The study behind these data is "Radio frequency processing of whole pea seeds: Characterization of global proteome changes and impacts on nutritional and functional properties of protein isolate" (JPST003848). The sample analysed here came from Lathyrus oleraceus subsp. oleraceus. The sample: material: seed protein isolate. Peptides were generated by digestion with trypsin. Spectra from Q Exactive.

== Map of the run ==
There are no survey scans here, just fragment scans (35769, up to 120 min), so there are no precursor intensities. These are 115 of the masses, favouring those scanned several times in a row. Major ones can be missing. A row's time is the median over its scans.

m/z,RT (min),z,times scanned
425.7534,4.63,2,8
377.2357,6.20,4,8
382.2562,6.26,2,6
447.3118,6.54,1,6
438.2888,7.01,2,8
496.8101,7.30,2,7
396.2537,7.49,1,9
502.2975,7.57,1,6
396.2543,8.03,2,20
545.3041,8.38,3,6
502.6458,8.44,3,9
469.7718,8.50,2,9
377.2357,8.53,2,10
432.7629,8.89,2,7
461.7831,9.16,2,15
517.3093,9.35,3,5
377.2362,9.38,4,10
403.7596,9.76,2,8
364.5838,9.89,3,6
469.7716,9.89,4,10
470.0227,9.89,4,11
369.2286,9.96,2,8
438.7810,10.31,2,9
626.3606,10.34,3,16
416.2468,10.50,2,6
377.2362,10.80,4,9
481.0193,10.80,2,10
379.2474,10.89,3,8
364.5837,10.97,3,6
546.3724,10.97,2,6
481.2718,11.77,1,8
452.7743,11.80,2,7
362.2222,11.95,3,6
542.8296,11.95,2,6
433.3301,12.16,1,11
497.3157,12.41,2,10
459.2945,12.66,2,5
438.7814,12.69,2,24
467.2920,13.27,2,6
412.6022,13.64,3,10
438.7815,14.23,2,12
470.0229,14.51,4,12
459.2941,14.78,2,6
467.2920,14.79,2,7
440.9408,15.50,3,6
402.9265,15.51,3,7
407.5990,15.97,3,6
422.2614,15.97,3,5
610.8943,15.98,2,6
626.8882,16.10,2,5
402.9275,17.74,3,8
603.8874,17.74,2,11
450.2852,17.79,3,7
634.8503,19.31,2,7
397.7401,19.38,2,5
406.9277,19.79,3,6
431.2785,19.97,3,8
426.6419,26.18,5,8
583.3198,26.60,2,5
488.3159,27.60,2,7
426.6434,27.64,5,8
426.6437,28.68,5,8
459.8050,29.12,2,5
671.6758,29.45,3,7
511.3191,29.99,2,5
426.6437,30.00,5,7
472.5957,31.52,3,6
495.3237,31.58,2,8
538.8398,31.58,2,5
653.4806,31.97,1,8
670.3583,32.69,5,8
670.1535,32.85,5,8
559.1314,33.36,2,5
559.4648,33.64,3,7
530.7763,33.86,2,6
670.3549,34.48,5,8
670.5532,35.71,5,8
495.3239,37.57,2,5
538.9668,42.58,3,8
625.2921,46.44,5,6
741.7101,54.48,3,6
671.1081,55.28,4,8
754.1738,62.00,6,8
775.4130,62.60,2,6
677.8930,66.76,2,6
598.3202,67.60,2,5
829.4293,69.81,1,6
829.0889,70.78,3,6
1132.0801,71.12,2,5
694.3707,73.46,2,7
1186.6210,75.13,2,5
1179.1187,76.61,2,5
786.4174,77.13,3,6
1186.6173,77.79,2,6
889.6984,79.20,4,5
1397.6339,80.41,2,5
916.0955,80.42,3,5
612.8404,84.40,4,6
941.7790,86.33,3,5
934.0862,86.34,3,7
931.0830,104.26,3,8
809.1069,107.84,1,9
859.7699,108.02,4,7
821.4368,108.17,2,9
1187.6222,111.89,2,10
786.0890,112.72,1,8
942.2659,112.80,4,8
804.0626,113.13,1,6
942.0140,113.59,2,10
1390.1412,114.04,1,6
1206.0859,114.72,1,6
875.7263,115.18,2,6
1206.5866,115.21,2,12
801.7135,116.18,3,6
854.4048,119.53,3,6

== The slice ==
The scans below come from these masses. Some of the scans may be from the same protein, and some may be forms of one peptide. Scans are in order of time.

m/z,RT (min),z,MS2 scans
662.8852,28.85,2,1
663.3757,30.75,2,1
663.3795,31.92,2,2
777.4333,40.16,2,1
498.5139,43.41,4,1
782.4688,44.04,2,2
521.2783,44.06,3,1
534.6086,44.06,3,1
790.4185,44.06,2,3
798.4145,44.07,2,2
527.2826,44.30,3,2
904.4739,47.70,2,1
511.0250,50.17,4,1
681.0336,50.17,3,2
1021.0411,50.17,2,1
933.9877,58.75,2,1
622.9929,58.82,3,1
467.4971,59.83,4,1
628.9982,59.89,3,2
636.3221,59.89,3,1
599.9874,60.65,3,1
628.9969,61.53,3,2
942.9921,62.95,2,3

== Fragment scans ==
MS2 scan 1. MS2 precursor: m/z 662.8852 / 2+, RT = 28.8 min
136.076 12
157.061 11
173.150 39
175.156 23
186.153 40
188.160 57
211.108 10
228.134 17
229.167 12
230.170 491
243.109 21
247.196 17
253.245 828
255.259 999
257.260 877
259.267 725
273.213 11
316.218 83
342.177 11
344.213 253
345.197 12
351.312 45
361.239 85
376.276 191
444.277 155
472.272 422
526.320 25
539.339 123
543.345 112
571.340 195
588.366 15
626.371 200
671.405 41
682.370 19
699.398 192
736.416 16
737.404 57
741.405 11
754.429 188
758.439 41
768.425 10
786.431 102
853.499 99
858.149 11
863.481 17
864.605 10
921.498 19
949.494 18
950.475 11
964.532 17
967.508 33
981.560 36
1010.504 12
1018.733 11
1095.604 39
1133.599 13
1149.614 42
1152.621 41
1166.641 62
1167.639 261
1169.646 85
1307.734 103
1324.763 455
First choice: (tmt)-NQVQSYK(tmt) (confidence 99%)
From: a variant or close relative of Cupin type-1 domain-containing protein (KIW84_050650, A0A9D5AEW2)
Peak assignments: {"230.170": "intact tag", "1324.763": "prec", "472.272": "b2", "344.213": "b1", "626.371": "y3", "571.340": "b3", "699.398": "b4", "376.276": "y1", "754.429": "y4", "444.277": "a2", "539.339": "y2", "543.345": "a3", "786.431": "b5", "853.499": "y5", "316.218": "a1", "737.404": "y4-NH3", "758.439": "a5", "671.405": "a4", "981.560": "y6", "921.498": "a6", "682.370": "b4-NH3", "949.494": "b6", "964.532": "y6-NH3", "736.416": "y4-H2O", "136.076": "imm. Y", "768.425": "b5-H2O"}

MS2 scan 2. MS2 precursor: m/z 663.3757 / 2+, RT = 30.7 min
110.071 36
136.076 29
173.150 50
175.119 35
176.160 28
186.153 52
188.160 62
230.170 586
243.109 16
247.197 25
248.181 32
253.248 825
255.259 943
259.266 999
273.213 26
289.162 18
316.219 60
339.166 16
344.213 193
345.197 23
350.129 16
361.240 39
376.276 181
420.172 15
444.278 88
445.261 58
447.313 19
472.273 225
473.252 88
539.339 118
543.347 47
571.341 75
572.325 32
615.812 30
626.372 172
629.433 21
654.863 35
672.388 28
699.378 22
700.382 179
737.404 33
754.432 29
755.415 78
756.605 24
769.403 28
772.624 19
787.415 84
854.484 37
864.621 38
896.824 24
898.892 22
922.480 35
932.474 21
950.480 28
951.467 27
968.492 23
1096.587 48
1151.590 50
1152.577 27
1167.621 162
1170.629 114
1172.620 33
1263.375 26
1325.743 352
Compared with scan 1, this peptide measures about 0.98 Da heavier. Recurring here: that scan's b1, b2, b3, y1, y2 and y3. Shifted by that mass: scan 1's b4 to 700.382, b5 to 787.415, b6 to 950.480, y4 to 755.415, y5 to 854.484.
First choice: (tmt)-NQVQ(deam)SYK(tmt) (confidence 99%)
From: a variant or close relative of Cupin type-1 domain-containing protein (KIW84_050650, A0A9D5AEW2)
Peak assignments: {"230.170": "intact tag", "1325.743": "prec", "472.273": "b2", "344.213": "b1", "376.276": "y1", "700.382": "b4", "626.372": "y3", "539.339": "y2", "444.278": "a2", "787.415": "b5", "755.415": "y4", "571.341": "b3", "316.219": "a1", "543.347": "a3", "854.484": "y5", "654.863": "prec-NH3^2", "922.480": "a6", "737.404": "y4-H2O", "136.076": "imm. Y", "950.480": "b6", "672.388": "a4", "769.403": "b5-H2O", "932.474": "b6-H2O"}

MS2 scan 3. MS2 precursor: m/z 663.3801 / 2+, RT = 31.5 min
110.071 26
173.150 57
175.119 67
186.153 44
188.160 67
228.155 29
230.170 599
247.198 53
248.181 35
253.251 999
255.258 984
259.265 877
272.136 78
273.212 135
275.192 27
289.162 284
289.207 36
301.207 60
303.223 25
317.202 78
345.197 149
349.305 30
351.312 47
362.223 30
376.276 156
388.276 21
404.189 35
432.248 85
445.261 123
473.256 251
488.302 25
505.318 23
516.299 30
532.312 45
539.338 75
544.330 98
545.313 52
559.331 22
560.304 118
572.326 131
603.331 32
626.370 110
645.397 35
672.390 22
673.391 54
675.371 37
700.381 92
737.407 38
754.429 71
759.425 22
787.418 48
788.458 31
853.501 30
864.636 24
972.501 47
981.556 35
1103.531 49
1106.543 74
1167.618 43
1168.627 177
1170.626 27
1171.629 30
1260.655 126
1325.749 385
Same precursor as scan 2. A modification may sit on another residue here, which would move the fragments between the two sites. Shared peaks include that scan's b4, b5, y1, y2 and y3.
First choice: (tmt)-N(deam)QVQSYK(tmt) (confidence 99%)
From: a variant or close relative of Cupin type-1 domain-containing protein (KIW84_050650, A0A9D5AEW2)
Peak assignments: {"230.170": "intact tag", "1325.749": "prec", "473.256": "b2", "376.276": "y1", "345.197": "b1", "572.326": "b3", "445.261": "a2", "626.370": "y3", "544.330": "a3", "700.381": "b4", "317.202": "a1", "539.338": "y2", "754.429": "y4", "787.418": "b5", "737.407": "y4-NH3", "981.556": "y6", "853.501": "y5", "672.390": "a4"}

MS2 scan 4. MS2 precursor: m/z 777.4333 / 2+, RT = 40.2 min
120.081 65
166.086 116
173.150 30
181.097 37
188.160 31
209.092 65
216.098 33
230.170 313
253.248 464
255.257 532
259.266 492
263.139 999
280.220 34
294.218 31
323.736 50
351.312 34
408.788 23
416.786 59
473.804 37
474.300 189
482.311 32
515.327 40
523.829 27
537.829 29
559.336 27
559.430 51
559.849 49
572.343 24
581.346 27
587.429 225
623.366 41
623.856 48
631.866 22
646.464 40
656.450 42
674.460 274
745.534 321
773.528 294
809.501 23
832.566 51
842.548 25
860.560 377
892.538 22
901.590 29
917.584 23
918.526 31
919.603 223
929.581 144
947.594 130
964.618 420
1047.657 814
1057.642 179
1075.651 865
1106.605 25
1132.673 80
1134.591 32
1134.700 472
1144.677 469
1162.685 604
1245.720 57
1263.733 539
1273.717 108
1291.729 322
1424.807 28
First choice: (tmt)-K(tmt)SVSSQSEPF (confidence 99%)
From: a variant or close relative of Cupin type-1 domain-containing protein (KIW84_050650, A0A9D5AEW2)
Peak assignments: {"263.139": "y2", "1075.651": "b6", "1047.657": "a6", "1162.685": "b7", "1263.733": "a8", "1144.677": "b7-H2O", "860.560": "b4", "1291.729": "b8", "745.534": "a3", "230.170": "intact tag", "773.528": "b3", "674.460": "b2", "587.429": "b1", "919.603": "a5", "474.300": "b5^2", "1057.642": "b6-H2O", "929.581": "b5-H2O", "947.594": "b5", "166.086": "y1", "1273.717": "b8-H2O", "120.081": "imm. F", "832.566": "a4", "559.430": "a1", "656.450": "b2-H2O", "646.464": "a2", "216.098": "internal-SQ", "842.548": "b4-H2O"}

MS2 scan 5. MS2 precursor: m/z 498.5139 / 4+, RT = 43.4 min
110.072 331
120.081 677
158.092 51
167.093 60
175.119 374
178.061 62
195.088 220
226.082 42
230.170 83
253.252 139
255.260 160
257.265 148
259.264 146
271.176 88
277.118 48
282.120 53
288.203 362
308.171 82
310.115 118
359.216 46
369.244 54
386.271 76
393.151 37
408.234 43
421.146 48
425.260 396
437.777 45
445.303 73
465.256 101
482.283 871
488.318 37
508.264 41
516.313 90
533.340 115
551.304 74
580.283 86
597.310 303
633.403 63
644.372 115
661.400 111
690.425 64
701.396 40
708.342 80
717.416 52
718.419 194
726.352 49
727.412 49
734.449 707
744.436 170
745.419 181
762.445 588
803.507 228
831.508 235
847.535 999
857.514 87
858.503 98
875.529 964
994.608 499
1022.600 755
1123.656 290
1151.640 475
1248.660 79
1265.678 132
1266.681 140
First choice: (tmt)-RFQTLFENEN(deam)GHIR (confidence 99%)
From: Cupin type-1 domain-containing protein (KIW84_050650, A0A9D5AEW2)
Peak assignments: {"847.535": "a5", "875.529": "b5", "482.283": "y4", "1022.600": "b6", "734.449": "a4", "120.081": "imm. F", "762.445": "b4", "994.608": "a6", "1151.640": "b7", "425.260": "y3", "175.119": "y1", "288.203": "y2", "110.072": "imm. H", "597.310": "y5", "195.088": "internal-GH", "745.419": "b4-NH3", "744.436": "b4-H2O", "1266.681": "b8+i", "1265.678": "b8", "310.115": "internal-N(deam)GH", "644.372": "b3-NH3", "533.340": "b2", "661.400": "b3", "465.256": "y4-NH3", "858.503": "b5-NH3", "516.313": "b2-NH3", "271.176": "y2-NH3", "857.514": "b5-H2O", "580.283": "y5-NH3", "230.170": "intact tag", "308.171": "internal-GHI", "708.342": "y6-H2O", "1248.660": "b8-NH3", "386.271": "b1", "633.403": "a3", "167.093": "internal-GH-CO", "158.092": "y1-NH3", "726.352": "y6", "277.118": "internal-FE", "408.234": "y3-NH3"}

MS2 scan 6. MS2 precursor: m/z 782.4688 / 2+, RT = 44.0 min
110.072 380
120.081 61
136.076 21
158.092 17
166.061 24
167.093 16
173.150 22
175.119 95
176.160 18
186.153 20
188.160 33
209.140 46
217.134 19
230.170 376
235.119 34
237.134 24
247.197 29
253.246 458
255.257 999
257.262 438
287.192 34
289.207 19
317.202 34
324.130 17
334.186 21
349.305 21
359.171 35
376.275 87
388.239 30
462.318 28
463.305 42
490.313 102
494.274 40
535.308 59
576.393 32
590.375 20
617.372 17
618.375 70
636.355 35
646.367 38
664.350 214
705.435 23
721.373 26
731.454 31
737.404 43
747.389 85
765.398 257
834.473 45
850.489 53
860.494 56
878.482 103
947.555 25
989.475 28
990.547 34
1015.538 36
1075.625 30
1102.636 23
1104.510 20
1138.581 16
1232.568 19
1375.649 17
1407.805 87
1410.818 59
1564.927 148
First choice: MK(tmt)QIEELSK(tmt) (confidence 90%)
From: a variant or close relative of Cupin type-1 domain-containing protein (KIW84_050650, A0A9D5AEW2)
Peak assignments: {"230.170": "intact tag", "376.275": "y1", "834.473": "y5", "463.305": "y2", "576.393": "y3", "1075.625": "y7", "947.555": "y6", "705.435": "y4", "617.372": "b3"}

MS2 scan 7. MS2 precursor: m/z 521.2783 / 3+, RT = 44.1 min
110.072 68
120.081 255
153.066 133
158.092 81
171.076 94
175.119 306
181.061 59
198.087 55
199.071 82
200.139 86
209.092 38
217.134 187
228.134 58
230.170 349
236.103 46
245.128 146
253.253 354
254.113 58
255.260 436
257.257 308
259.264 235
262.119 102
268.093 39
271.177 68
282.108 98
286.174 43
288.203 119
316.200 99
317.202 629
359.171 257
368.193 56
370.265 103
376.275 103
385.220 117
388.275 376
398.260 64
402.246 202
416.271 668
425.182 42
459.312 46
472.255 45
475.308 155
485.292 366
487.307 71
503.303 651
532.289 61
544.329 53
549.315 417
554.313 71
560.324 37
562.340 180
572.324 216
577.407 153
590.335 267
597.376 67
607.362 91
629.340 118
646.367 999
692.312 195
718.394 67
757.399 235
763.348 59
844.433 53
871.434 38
First choice: none found

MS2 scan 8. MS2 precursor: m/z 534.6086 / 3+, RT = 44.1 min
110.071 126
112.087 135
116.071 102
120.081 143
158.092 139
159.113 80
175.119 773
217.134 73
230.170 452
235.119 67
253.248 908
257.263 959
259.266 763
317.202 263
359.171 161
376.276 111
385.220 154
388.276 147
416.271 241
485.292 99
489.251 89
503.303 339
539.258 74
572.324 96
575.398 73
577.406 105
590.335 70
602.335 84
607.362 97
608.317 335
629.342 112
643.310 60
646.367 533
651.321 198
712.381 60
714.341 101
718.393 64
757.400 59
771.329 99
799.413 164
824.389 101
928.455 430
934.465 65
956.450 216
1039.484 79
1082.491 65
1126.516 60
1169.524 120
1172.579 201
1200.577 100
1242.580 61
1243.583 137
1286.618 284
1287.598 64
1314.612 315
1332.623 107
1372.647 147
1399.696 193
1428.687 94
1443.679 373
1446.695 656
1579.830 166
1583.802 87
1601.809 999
First choice: (tmt)-SVSSQSEPFNLR and a sodium ion in place of a proton (+21.982 Da), position not fixed by the fragments (confidence 90%)
From: a variant or close relative of Cupin type-1 domain-containing protein (KIW84_050650, A0A9D5AEW2)
Peak assignments: {"1601.809": "prec", "175.119": "y1", "646.367": "y5", "230.170": "intact tag", "928.455": "a7", "503.303": "b3", "1314.612": "b10", "1286.618": "a10", "317.202": "b1", "416.271": "b2", "956.450": "b7", "1172.579": "a9", "359.171": "internal-PFN", "385.220": "y3-NH3", "388.276": "a2", "120.081": "imm. F", "158.092": "y1-NH3", "112.087": "imm. R-NH3", "1169.524": "y10-NH3", "629.342": "y5-NH3", "1200.577": "b9", "485.292": "b3-H2O", "572.324": "b4-H2O", "590.335": "b4", "1082.491": "y9-NH3", "718.393": "b5", "643.310": "y11^2"}

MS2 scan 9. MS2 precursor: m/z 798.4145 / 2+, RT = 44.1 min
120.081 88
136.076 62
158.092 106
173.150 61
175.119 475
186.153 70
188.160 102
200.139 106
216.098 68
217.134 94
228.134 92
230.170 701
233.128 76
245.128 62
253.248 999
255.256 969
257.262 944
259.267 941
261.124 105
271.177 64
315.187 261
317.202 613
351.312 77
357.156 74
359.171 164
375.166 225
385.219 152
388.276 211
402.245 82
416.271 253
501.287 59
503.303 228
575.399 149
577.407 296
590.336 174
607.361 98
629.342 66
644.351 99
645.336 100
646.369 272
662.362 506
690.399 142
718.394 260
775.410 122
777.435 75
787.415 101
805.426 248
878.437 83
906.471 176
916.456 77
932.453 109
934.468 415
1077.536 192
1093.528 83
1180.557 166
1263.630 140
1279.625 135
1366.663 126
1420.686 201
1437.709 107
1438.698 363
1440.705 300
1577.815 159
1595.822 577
Compared with scan 8, this peptide measures about 5.99 Da lighter. The peaks in common include that scan's b1, b2, b3, b4, b5 and y1.
First choice: (tmt)-SVSSQSEP(ox)FNLR (confidence 75%); alternatively none of these (confidence 25%)
From: a variant or close relative of Cupin type-1 domain-containing protein (KIW84_050650, A0A9D5AEW2), if the peptide is right
Peak assignments: {"230.170": "intact tag", "317.202": "b1", "1595.822": "prec", "662.362": "y5", "175.119": "y1", "934.468": "b7", "718.394": "b5", "416.271": "b2", "805.426": "b6", "503.303": "b3", "375.166": "internal-P(ox)FN", "388.276": "a2", "906.471": "a7", "590.336": "b4", "1180.557": "y10", "385.219": "y3-NH3", "690.399": "a5", "1279.625": "y11", "158.092": "y1-NH3", "787.415": "b6-H2O", "645.336": "y5-NH3", "120.081": "imm. F", "1093.528": "y9", "878.437": "y7", "402.245": "y3", "916.456": "b7-H2O", "777.435": "a6", "271.177": "y2-NH3"}

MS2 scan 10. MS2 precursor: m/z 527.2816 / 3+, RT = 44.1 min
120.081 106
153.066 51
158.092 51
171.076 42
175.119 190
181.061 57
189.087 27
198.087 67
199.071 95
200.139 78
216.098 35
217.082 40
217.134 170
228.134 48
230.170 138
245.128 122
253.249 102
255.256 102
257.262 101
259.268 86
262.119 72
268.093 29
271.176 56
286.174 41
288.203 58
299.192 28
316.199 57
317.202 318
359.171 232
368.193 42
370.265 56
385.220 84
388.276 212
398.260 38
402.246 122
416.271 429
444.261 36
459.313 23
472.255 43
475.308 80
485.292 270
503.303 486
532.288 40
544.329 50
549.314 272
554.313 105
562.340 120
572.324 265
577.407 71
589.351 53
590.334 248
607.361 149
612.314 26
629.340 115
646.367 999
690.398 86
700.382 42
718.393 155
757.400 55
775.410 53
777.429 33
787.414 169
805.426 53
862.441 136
Relative to scan 8, this peptide measures about 21.98 Da lighter. The peaks in common include scan 8's b1, b2, b3, b4, b5, y1 and y5.
First choice: (tmt)-SVSSQSEPFNLR (confidence 99%)
From: a variant or close relative of Cupin type-1 domain-containing protein (KIW84_050650, A0A9D5AEW2)
Peak assignments: {"646.367": "y5", "503.303": "b3", "416.271": "b2", "317.202": "b1", "549.314": "y4", "485.292": "b3-H2O", "572.324": "b4-H2O", "590.334": "b4", "359.171": "internal-PFN", "388.276": "a2", "175.119": "y1", "217.134": "internal-PF-CO", "787.414": "b6-H2O", "718.393": "b5", "230.170": "intact tag", "862.441": "y7", "402.246": "y3", "245.128": "internal-PF", "562.340": "a4", "629.340": "y5-NH3", "120.081": "imm. F", "199.071": "internal-SE-H2O", "690.398": "a5", "385.220": "y3-NH3", "475.308": "a3", "200.139": "internal-NL-CO", "262.119": "internal-FN", "198.087": "internal-SQ-H2O", "288.203": "y2", "271.176": "y2-NH3", "757.400": "y6-H2O", "805.426": "b6", "775.410": "y6", "158.092": "y1-NH3", "228.134": "internal-NL", "472.255": "internal-PFNL", "700.382": "b5-H2O", "532.288": "y4-NH3", "217.082": "internal-SE", "398.260": "b2-H2O", "216.098": "internal-SQ", "777.429": "a6", "189.087": "internal-SE-CO"}

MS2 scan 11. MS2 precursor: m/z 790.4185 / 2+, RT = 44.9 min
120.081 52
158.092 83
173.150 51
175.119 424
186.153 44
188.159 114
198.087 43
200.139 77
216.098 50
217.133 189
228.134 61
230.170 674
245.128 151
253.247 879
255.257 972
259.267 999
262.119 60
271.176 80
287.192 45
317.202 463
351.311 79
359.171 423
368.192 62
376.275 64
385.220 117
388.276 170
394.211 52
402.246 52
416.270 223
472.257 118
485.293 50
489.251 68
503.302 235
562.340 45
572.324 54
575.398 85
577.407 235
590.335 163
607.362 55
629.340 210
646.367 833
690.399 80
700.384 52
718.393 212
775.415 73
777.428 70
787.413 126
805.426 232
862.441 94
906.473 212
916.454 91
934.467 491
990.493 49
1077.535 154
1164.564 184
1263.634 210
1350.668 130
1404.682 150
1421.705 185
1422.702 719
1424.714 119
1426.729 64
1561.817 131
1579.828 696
Same neutral mass as scan 10, in a different charge state. The peaks in common include scan 10's b4, b5, b6, y1, y3, y5, y6 and y7.
First choice: (tmt)-SVSSQSEPFNLR (confidence 99%)
From: a variant or close relative of Cupin type-1 domain-containing protein (KIW84_050650, A0A9D5AEW2)
Peak assignments: {"646.367": "y5", "1579.828": "prec", "230.170": "intact tag", "934.467": "b7", "317.202": "b1", "175.119": "y1", "359.171": "internal-PFN", "503.302": "b3", "805.426": "b6", "416.270": "b2", "906.473": "a7", "718.393": "b5", "1263.634": "y11", "629.340": "y5-NH3", "1164.564": "y10", "388.276": "a2", "590.335": "b4", "1077.535": "y9", "787.413": "b6-H2O", "472.257": "internal-PFNL", "385.220": "y3-NH3", "862.441": "y7", "916.454": "b7-H2O", "158.092": "y1-NH3", "690.399": "a5", "271.176": "y2-NH3", "775.415": "y6", "777.428": "a6", "572.324": "b4-H2O", "120.081": "imm. F", "402.246": "y3", "700.384": "b5-H2O", "485.293": "b3-H2O", "990.493": "y8", "562.340": "a4"}

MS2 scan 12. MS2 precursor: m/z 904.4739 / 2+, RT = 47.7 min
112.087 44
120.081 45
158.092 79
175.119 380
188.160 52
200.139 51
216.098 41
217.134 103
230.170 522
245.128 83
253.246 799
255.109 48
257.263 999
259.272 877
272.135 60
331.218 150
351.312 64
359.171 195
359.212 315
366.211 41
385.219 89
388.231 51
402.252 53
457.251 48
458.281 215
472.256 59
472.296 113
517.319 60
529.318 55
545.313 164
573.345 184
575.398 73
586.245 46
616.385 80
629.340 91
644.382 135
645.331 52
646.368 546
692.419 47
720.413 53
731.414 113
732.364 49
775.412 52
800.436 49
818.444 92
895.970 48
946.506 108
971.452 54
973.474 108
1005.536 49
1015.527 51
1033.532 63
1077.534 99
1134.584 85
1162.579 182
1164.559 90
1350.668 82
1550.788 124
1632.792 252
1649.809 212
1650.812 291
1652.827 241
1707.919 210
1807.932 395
Against scan 10, the neutral mass is about 228.11 Da heavier. Recurring here: that scan's y1, y5 and y6. Shifted by that mass: that scan's b1 to 545.313 (b2 here), b2 to 644.382 (b3 here), b3 to 731.414 (b4 here), b4 to 818.444 (b5 here), b5 to 946.506 (b6 here).
First choice: (tmt)-K(succ)SVSSQSEPFNLR (confidence 90%)
From: a variant or close relative of Cupin type-1 domain-containing protein (KIW84_050650, A0A9D5AEW2)
Peak assignments: {"646.368": "y5", "230.170": "intact tag", "1807.932": "prec", "175.119": "y1", "458.281": "b1", "359.171": "internal-PFN", "1162.579": "b8", "545.313": "b2", "644.382": "b3", "731.414": "b4", "946.506": "b6", "973.474": "y8-NH3", "1077.534": "y9", "818.444": "b5", "629.340": "y5-NH3", "1164.559": "y10", "385.219": "y3-NH3", "1134.584": "a8", "1350.668": "y12", "616.385": "a3", "158.092": "y1-NH3", "1033.532": "b7", "517.319": "a2", "472.256": "internal-PFNL", "775.412": "y6", "1015.527": "b7-H2O", "1005.536": "a7", "800.436": "b5-H2O", "120.081": "imm. F", "112.087": "imm. R-NH3"}

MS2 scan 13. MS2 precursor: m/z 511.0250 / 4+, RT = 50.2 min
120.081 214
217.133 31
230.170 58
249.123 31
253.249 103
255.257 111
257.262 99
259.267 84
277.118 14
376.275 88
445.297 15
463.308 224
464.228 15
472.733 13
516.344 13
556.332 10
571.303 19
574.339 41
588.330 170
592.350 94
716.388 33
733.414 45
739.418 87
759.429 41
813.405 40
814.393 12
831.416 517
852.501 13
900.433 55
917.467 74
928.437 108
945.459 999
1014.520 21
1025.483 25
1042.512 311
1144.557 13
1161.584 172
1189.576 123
First choice: (tmt)-RSDQDNPFIFESK(tmt) (confidence 99%)
From: Cupin type-1 domain-containing protein (KIW84_050650, A0A9D5AEW2)
Peak assignments: {"945.459": "b6", "831.416": "b5", "1042.512": "b7", "463.308": "y2", "120.081": "imm. F", "1161.584": "a8", "588.330": "b3", "1189.576": "b8", "928.437": "b6-NH3", "592.350": "y3", "376.275": "y1", "739.418": "y4", "917.467": "a6", "230.170": "intact tag", "574.339": "y3-H2O", "813.405": "b5-H2O", "716.388": "b4", "249.123": "internal-FE-CO", "1025.483": "b7-NH3", "1014.520": "a7", "571.303": "b3-NH3", "464.228": "b6-H2O^2", "445.297": "y2-H2O", "277.118": "internal-FE", "852.501": "y5", "814.393": "b5-NH3"}

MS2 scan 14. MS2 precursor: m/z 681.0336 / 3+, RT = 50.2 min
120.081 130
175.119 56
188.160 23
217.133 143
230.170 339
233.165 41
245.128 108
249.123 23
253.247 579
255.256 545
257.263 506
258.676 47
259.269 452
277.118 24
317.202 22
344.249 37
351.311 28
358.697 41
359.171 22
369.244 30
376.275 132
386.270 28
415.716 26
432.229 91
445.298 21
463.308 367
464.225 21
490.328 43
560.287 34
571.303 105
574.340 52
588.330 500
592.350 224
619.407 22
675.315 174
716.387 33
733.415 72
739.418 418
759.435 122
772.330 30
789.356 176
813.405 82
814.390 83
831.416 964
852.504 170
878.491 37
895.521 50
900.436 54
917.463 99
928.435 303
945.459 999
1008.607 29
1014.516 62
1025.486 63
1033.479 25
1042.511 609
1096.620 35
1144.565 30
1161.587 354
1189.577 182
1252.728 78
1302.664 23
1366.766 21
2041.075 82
First choice: (tmt)-SDQDNPFIFESK(tmt)R (confidence 90%)
From: Cupin type-1 domain-containing protein (KIW84_050650, A0A9D5AEW2)
Peak assignments: {"230.170": "intact tag", "789.356": "b5", "675.315": "b4", "120.081": "imm. F", "432.229": "b2", "2041.075": "prec", "1252.728": "y8", "175.119": "y1", "895.521": "y5", "878.491": "y5-NH3", "560.287": "b3", "772.330": "b5-NH3", "1008.607": "y6", "1033.479": "b7", "619.407": "y3", "317.202": "b1", "1366.766": "y9"}

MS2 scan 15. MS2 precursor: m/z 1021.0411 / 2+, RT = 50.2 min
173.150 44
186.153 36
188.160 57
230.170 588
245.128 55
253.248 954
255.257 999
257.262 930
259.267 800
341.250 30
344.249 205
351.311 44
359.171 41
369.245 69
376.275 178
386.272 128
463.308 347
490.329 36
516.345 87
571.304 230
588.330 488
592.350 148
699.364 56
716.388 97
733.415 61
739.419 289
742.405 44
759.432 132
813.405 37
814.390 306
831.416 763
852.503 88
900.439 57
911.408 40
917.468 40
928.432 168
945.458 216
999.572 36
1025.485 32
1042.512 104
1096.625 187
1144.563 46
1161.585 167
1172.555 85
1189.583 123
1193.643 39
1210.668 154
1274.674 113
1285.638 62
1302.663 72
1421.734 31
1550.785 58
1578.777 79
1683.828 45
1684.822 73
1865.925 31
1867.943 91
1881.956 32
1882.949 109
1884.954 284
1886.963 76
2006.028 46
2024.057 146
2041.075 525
Same neutral mass as scan 13, in a different charge state and at about the same time. The peaks in common include scan 13's b6, b7, b8, y1, y2, y3, y4 and y5.
First choice: (tmt)-RSDQDNPFIFESK(tmt) (confidence 99%)
From: Cupin type-1 domain-containing protein (KIW84_050650, A0A9D5AEW2)
Peak assignments: {"831.416": "b5", "230.170": "intact tag", "2041.075": "prec", "588.330": "b3", "463.308": "y2", "814.390": "b5-NH3", "739.419": "y4", "571.304": "b3-NH3", "945.458": "b6", "1096.625": "y7", "376.275": "y1", "928.432": "b6-NH3", "1161.585": "a8", "1210.668": "y8", "592.350": "y3", "386.272": "b1", "1189.583": "b8", "1274.674": "a9", "1042.512": "b7", "716.388": "b4", "852.503": "y5", "1172.555": "b8-NH3", "1578.777": "b11", "1302.663": "b9", "1285.638": "b9-NH3", "1550.785": "a11", "699.364": "b4-NH3", "359.171": "internal-NPF", "917.468": "a6", "1193.643": "y8-NH3", "813.405": "b5-H2O", "999.572": "y6", "1025.485": "b7-NH3"}

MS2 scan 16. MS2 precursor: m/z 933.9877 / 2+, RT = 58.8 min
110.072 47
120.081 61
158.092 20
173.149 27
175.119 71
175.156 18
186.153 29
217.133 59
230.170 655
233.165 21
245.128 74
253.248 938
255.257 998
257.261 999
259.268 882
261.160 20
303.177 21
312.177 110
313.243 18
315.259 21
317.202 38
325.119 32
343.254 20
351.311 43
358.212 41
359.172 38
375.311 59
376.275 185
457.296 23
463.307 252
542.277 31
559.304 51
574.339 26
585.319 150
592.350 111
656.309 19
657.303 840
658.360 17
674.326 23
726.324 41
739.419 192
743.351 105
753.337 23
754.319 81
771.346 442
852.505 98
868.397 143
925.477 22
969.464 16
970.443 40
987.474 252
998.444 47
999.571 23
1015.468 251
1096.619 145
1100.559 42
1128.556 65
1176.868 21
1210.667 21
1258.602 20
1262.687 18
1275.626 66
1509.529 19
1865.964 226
Relative to scan 15, the neutral mass is about 174.11 Da lighter. Recurring here: that scan's y1, y2, y3, y4, y5, y6, y7 and y8. Shifted by that mass: that scan's b4 to 542.277 (b3 here), b5 to 657.303 (b4 here), b6 to 771.346 (b5 here), b7 to 868.397 (b6 here), b8 to 1015.468 (b7 here).
First choice: (tmt)-SD(-h2o)QDNPFIFESK(tmt) (confidence 75%); alternatively (tmt)-SDQD(-h2o)NPFIFESK(tmt) (confidence 10%); alternatively none of these (confidence 15%)
Localization is not certain.
From: Cupin type-1 domain-containing protein (KIW84_050650, A0A9D5AEW2)
Peak assignments (first sequence): {"657.303": "b4", "230.170": "intact tag", "771.346": "b5", "463.307": "y2", "987.474": "a7", "1015.468": "b7", "739.419": "y4", "376.275": "y1", "1096.619": "y7", "868.397": "b6", "592.350": "y3", "743.351": "a5", "852.505": "y5", "754.319": "b5-NH3", "1275.626": "b9", "1128.556": "b8", "120.081": "imm. F", "998.444": "b7-NH3", "1100.559": "a8", "358.212": "internal-PFI", "317.202": "b1", "359.172": "internal-NPF", "542.277": "b3", "574.339": "y3-H2O", "753.337": "b5-H2O", "999.571": "y6", "925.477": "prec-NH3^2", "1210.667": "y8", "1258.602": "b9-NH3"}

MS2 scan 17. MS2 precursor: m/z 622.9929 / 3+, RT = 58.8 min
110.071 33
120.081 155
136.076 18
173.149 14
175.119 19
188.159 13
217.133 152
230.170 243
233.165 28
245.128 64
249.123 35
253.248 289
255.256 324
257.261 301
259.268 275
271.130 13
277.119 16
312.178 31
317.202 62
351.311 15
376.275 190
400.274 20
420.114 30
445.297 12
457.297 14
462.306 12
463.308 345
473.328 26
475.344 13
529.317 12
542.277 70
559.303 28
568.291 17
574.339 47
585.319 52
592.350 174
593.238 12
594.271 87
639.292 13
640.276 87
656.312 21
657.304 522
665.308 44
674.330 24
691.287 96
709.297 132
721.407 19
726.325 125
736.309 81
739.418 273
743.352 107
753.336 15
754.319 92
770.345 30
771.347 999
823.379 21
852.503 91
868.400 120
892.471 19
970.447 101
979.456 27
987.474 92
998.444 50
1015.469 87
Against scan 15, this peptide measures about 174.11 Da lighter. Shared peaks include that scan's y1, y2, y3, y4 and y5. Shifted by that mass: scan 15's b4 to 542.277 (b3 here), b5 to 657.304 (b4 here), b6 to 771.347 (b5 here), b7 to 868.400 (b6 here), b8 to 1015.469 (b7 here).
First choice: (tmt)-SD(-h2o)QDNPFIFESK(tmt) (confidence 80%); alternatively none of these (confidence 20%)
From: Cupin type-1 domain-containing protein (KIW84_050650, A0A9D5AEW2), if the peptide is right
Peak assignments: {"771.347": "b5", "657.304": "b4", "463.308": "y2", "739.418": "y4", "230.170": "intact tag", "376.275": "y1", "592.350": "y3", "120.081": "imm. F", "217.133": "internal-PF-CO", "868.400": "b6", "743.352": "a5", "987.474": "a7", "754.319": "b5-NH3", "852.503": "y5", "1015.469": "b7", "640.276": "b4-NH3", "542.277": "b3", "245.128": "internal-PF", "317.202": "b1", "998.444": "b7-NH3", "574.339": "y3-H2O", "249.123": "internal-FE-CO", "721.407": "y4-H2O", "277.119": "internal-FE", "753.336": "b5-H2O", "639.292": "b4-H2O", "445.297": "y2-H2O"}

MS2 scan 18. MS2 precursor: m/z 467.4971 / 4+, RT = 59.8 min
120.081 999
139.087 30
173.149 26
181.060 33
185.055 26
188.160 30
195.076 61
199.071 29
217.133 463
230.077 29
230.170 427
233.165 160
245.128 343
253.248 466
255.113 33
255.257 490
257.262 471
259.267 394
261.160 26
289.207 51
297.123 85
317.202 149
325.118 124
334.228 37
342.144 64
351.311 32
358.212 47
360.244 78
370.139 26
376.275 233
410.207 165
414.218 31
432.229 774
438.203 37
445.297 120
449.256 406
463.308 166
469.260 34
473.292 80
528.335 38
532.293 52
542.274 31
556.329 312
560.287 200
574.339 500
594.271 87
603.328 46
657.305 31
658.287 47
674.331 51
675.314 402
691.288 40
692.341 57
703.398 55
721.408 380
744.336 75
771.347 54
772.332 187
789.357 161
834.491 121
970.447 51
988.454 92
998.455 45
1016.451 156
Relative to scan 14, this peptide measures about 174.12 Da lighter. The peaks in common include scan 14's b1, b2, b3, b4 and b5. Moved by the same mass: that scan's y5 to 721.408 (y4 here), y6 to 834.491 (y5 here).
First choice: (tmt)-SDQDNPFIFE(-h2o)SK(tmt) (confidence 65%); alternatively (tmt)-SDQDNPFIFES(-h2o)K(tmt) (confidence 25%)
Localization is not certain.
From: Cupin type-1 domain-containing protein (KIW84_050650, A0A9D5AEW2)
Peak assignments (first sequence): {"120.081": "imm. F", "432.229": "b2", "574.339": "y3", "217.133": "internal-PF-CO", "230.170": "intact tag", "675.314": "b4", "721.408": "y4", "245.128": "internal-PF", "556.329": "y3-H2O", "376.275": "y1", "560.287": "b3", "772.332": "b5-NH3", "463.308": "y2", "789.357": "b5", "233.165": "internal-FI-CO", "1016.451": "b7-NH3", "317.202": "b1", "834.491": "y5", "445.297": "y2-H2O", "703.398": "y4-H2O", "771.347": "b5-H2O", "532.293": "a3", "289.207": "a1", "658.287": "b4-NH3", "358.212": "internal-PFI", "181.060": "internal-E(-h2o)S-H2O", "542.274": "b3-H2O", "414.218": "b2-H2O", "657.305": "b4-H2O", "230.077": "internal-DN", "199.071": "internal-E(-h2o)S", "261.160": "internal-FI"}

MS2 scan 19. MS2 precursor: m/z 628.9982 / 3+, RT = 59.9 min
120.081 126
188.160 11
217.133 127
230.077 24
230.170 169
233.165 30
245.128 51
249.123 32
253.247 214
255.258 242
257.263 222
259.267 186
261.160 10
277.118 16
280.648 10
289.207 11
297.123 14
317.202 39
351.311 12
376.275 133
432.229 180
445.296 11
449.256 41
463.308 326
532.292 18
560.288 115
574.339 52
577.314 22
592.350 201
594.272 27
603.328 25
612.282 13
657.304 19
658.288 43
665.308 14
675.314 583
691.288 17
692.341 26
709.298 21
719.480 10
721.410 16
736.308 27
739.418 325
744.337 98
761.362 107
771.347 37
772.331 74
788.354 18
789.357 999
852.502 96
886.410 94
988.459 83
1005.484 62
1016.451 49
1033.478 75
Against scan 15, the neutral mass is about 156.09 Da lighter. Shared peaks include that scan's y1, y2, y3, y4 and y5. Moved by the same mass: scan 15's b3 to 432.229 (b2 here), b4 to 560.288 (b3 here), b5 to 675.314 (b4 here), b6 to 789.357 (b5 here), b7 to 886.410 (b6 here).
First choice: (tmt)-SDQDNPFIFESK(tmt) (confidence 99%)
From: Cupin type-1 domain-containing protein (KIW84_050650, A0A9D5AEW2)
Peak assignments: {"789.357": "b5", "675.314": "b4", "463.308": "y2", "739.418": "y4", "592.350": "y3", "432.229": "b2", "230.170": "intact tag", "376.275": "y1", "217.133": "internal-PF-CO", "120.081": "imm. F", "560.288": "b3", "761.362": "a5", "852.502": "y5", "886.410": "b6", "1033.478": "b7", "772.331": "b5-NH3", "1005.484": "a7", "574.339": "y3-H2O", "245.128": "internal-PF", "1016.451": "b7-NH3", "658.288": "b4-NH3", "317.202": "b1", "771.347": "b5-H2O", "249.123": "internal-FE-CO", "233.165": "internal-FI-CO", "230.077": "internal-DN", "657.304": "b4-H2O", "532.292": "a3", "277.118": "internal-FE", "721.410": "y4-H2O", "445.296": "y2-H2O", "289.207": "a1", "261.160": "internal-FI"}

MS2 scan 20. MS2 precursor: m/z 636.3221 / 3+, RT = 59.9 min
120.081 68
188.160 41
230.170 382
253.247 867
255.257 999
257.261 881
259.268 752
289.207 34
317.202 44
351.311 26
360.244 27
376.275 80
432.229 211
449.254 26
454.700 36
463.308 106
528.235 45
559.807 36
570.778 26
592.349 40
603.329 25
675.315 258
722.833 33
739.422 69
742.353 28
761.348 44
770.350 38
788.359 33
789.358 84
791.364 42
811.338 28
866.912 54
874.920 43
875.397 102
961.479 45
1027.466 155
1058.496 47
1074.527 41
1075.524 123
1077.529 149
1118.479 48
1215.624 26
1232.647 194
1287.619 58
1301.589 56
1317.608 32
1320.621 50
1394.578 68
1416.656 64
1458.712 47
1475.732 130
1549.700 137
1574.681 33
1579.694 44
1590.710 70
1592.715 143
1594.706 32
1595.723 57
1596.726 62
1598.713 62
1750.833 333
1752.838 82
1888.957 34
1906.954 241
First choice: unknown

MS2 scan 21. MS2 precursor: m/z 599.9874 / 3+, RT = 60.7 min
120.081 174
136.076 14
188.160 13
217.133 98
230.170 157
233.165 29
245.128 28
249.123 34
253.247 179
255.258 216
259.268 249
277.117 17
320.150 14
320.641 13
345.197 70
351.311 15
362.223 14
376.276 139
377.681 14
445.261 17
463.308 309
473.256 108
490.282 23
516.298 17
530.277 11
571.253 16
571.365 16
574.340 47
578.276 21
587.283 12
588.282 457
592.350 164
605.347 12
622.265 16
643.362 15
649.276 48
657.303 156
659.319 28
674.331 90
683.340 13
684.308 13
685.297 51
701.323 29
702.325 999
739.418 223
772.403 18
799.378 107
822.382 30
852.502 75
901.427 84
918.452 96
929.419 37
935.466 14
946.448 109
Relative to scan 19, the neutral mass is about 87.03 Da lighter. The peaks in common include scan 19's y1, y2, y3, y4 and y5. Shifted by that mass: scan 19's b2 to 345.197 (b1 here), b3 to 473.256 (b2 here), b4 to 588.282 (b3 here), b5 to 702.325 (b4 here), b6 to 799.378 (b5 here).
First choice: (tmt)-DQDNPFIFESK(tmt) (confidence 99%)
From: Cupin type-1 domain-containing protein (KIW84_050650, A0A9D5AEW2)
Peak assignments: {"702.325": "b4", "588.282": "b3", "463.308": "y2", "739.418": "y4", "120.081": "imm. F", "592.350": "y3", "230.170": "intact tag", "376.276": "y1", "946.448": "b6", "473.256": "b2", "799.378": "b5", "217.133": "internal-PF-CO", "918.452": "a6", "674.331": "a4", "852.502": "y5", "345.197": "b1", "685.297": "b4-NH3", "574.340": "y3-H2O", "929.419": "b6-NH3", "249.123": "internal-FE-CO", "245.128": "internal-PF", "277.117": "internal-FE", "445.261": "a2", "571.253": "b3-NH3", "684.308": "b4-H2O"}

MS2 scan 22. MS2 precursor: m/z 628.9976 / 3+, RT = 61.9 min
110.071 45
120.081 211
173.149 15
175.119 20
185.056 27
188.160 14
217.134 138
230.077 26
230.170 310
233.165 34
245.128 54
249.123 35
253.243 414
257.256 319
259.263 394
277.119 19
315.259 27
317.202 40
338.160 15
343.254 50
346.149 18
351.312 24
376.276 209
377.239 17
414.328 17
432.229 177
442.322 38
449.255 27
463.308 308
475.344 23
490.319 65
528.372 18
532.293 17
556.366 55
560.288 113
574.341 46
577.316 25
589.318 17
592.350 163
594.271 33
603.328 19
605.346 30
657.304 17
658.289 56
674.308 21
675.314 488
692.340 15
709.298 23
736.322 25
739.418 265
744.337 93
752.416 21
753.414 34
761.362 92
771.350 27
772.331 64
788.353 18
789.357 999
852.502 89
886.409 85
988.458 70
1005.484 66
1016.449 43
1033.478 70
Same precursor as scan 19, but 2 min later. The peaks in common include scan 19's b5, b6, b7, y1, y2, y3, y4 and y5.
First choice: (tmt)-SDQDNPFIFESK(tmt) (confidence 99%)
From: Cupin type-1 domain-containing protein (KIW84_050650, A0A9D5AEW2)
Peak assignments: {"789.357": "b5", "675.314": "b4", "230.170": "intact tag", "463.308": "y2", "739.418": "y4", "120.081": "imm. F", "376.276": "y1", "432.229": "b2", "592.350": "y3", "217.134": "internal-PF-CO", "560.288": "b3", "761.362": "a5", "852.502": "y5", "886.409": "b6", "1033.478": "b7", "1005.484": "a7", "772.331": "b5-NH3", "658.289": "b4-NH3", "245.128": "internal-PF", "574.341": "y3-H2O", "1016.449": "b7-NH3", "317.202": "b1", "249.123": "internal-FE-CO", "771.350": "b5-H2O", "230.077": "internal-DN", "277.119": "internal-FE", "657.304": "b4-H2O", "532.293": "a3"}

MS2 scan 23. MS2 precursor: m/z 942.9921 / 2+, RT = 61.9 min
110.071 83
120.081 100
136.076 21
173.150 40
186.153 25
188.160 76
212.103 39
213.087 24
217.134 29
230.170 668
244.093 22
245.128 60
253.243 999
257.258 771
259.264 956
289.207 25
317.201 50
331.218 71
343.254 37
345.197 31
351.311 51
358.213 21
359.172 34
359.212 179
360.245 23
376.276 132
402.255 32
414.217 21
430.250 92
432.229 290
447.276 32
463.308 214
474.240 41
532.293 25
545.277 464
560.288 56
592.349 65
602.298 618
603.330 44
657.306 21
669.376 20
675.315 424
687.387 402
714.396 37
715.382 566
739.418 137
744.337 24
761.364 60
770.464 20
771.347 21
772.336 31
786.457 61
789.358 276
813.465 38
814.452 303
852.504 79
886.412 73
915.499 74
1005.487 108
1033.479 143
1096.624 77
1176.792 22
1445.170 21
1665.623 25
The same neutral mass as scan 22, in a different charge state and at about the same time. Shared peaks include that scan's b5, b6, b7, y1, y2, y3, y4 and y5.
First choice: (tmt)-SDQDNPFIFESK(tmt) (confidence 99%)
From: Cupin type-1 domain-containing protein (KIW84_050650, A0A9D5AEW2)
Peak assignments: {"230.170": "intact tag", "675.315": "b4", "432.229": "b2", "789.358": "b5", "463.308": "y2", "1033.479": "b7", "739.418": "y4", "376.276": "y1", "1005.487": "a7", "120.081": "imm. F", "852.504": "y5", "1096.624": "y7", "886.412": "b6", "592.349": "y3", "761.364": "a5", "560.288": "b3", "317.201": "b1", "359.172": "internal-NPF", "772.336": "b5-NH3", "289.207": "a1", "532.293": "a3", "414.217": "b2-H2O", "657.306": "b4-H2O", "358.213": "internal-PFI", "771.347": "b5-H2O"}

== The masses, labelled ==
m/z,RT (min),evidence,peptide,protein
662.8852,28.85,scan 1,(tmt)-NQVQSYK(tmt),a variant or close relative of Cupin type-1 domain-containing protein (A0A9D5AEW2)
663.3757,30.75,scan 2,(tmt)-NQVQ(deam)SYK(tmt),a variant or close relative of Cupin type-1 domain-containing protein (A0A9D5AEW2)
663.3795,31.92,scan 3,(tmt)-N(deam)QVQSYK(tmt),a variant or close relative of Cupin type-1 domain-containing protein (A0A9D5AEW2)
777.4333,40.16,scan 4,(tmt)-K(tmt)SVSSQSEPF,a variant or close relative of Cupin type-1 domain-containing protein (A0A9D5AEW2)
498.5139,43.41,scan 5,(tmt)-RFQTLFENEN(deam)GHIR,Cupin type-1 domain-containing protein (A0A9D5AEW2)
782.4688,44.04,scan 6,MK(tmt)QIEELSK(tmt),a variant or close relative of Cupin type-1 domain-containing protein (A0A9D5AEW2)
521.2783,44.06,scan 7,unassigned,-
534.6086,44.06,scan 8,"(tmt)-SVSSQSEPFNLR plus a sodium ion in place of a proton (+21.982 Da), site not determined",a variant or close relative of Cupin type-1 domain-containing protein (A0A9D5AEW2)
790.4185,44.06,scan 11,(tmt)-SVSSQSEPFNLR,a variant or close relative of Cupin type-1 domain-containing protein (A0A9D5AEW2)
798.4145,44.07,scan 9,(tmt)-SVSSQSEP(ox)FNLR (uncertain),"a variant or close relative of Cupin type-1 domain-containing protein (A0A9D5AEW2), if the peptide is right"
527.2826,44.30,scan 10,(tmt)-SVSSQSEPFNLR,a variant or close relative of Cupin type-1 domain-containing protein (A0A9D5AEW2)
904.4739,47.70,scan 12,(tmt)-K(succ)SVSSQSEPFNLR,a variant or close relative of Cupin type-1 domain-containing protein (A0A9D5AEW2)
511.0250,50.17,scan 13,(tmt)-RSDQDNPFIFESK(tmt),Cupin type-1 domain-containing protein (A0A9D5AEW2)
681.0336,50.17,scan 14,(tmt)-SDQDNPFIFESK(tmt)R,Cupin type-1 domain-containing protein (A0A9D5AEW2)
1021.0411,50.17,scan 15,(tmt)-RSDQDNPFIFESK(tmt),Cupin type-1 domain-containing protein (A0A9D5AEW2)
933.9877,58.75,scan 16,(tmt)-SD(-h2o)QDNPFIFESK(tmt) (site uncertain),Cupin type-1 domain-containing protein (A0A9D5AEW2)
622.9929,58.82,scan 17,(tmt)-SD(-h2o)QDNPFIFESK(tmt) (uncertain),"Cupin type-1 domain-containing protein (A0A9D5AEW2), if the peptide is right"
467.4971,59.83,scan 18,(tmt)-SDQDNPFIFE(-h2o)SK(tmt) (site uncertain),Cupin type-1 domain-containing protein (A0A9D5AEW2)
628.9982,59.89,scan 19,(tmt)-SDQDNPFIFESK(tmt),Cupin type-1 domain-containing protein (A0A9D5AEW2)
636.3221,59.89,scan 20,unassigned,-
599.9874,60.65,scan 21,(tmt)-DQDNPFIFESK(tmt),Cupin type-1 domain-containing protein (A0A9D5AEW2)
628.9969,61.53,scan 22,(tmt)-SDQDNPFIFESK(tmt),Cupin type-1 domain-containing protein (A0A9D5AEW2)
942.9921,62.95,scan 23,(tmt)-SDQDNPFIFESK(tmt),Cupin type-1 domain-containing protein (A0A9D5AEW2)

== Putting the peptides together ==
- Scans 1, 2, 3, 4, 5, 6, 8, 10, 11, 12, 13, 14, 15, 16, 18, 19, 21, 22 and 23: 10 peptides of Cupin type-1 domain-containing protein (KIW84_050650, A0A9D5AEW2) or of its close relatives. Scans 9 and 17 may belong here too.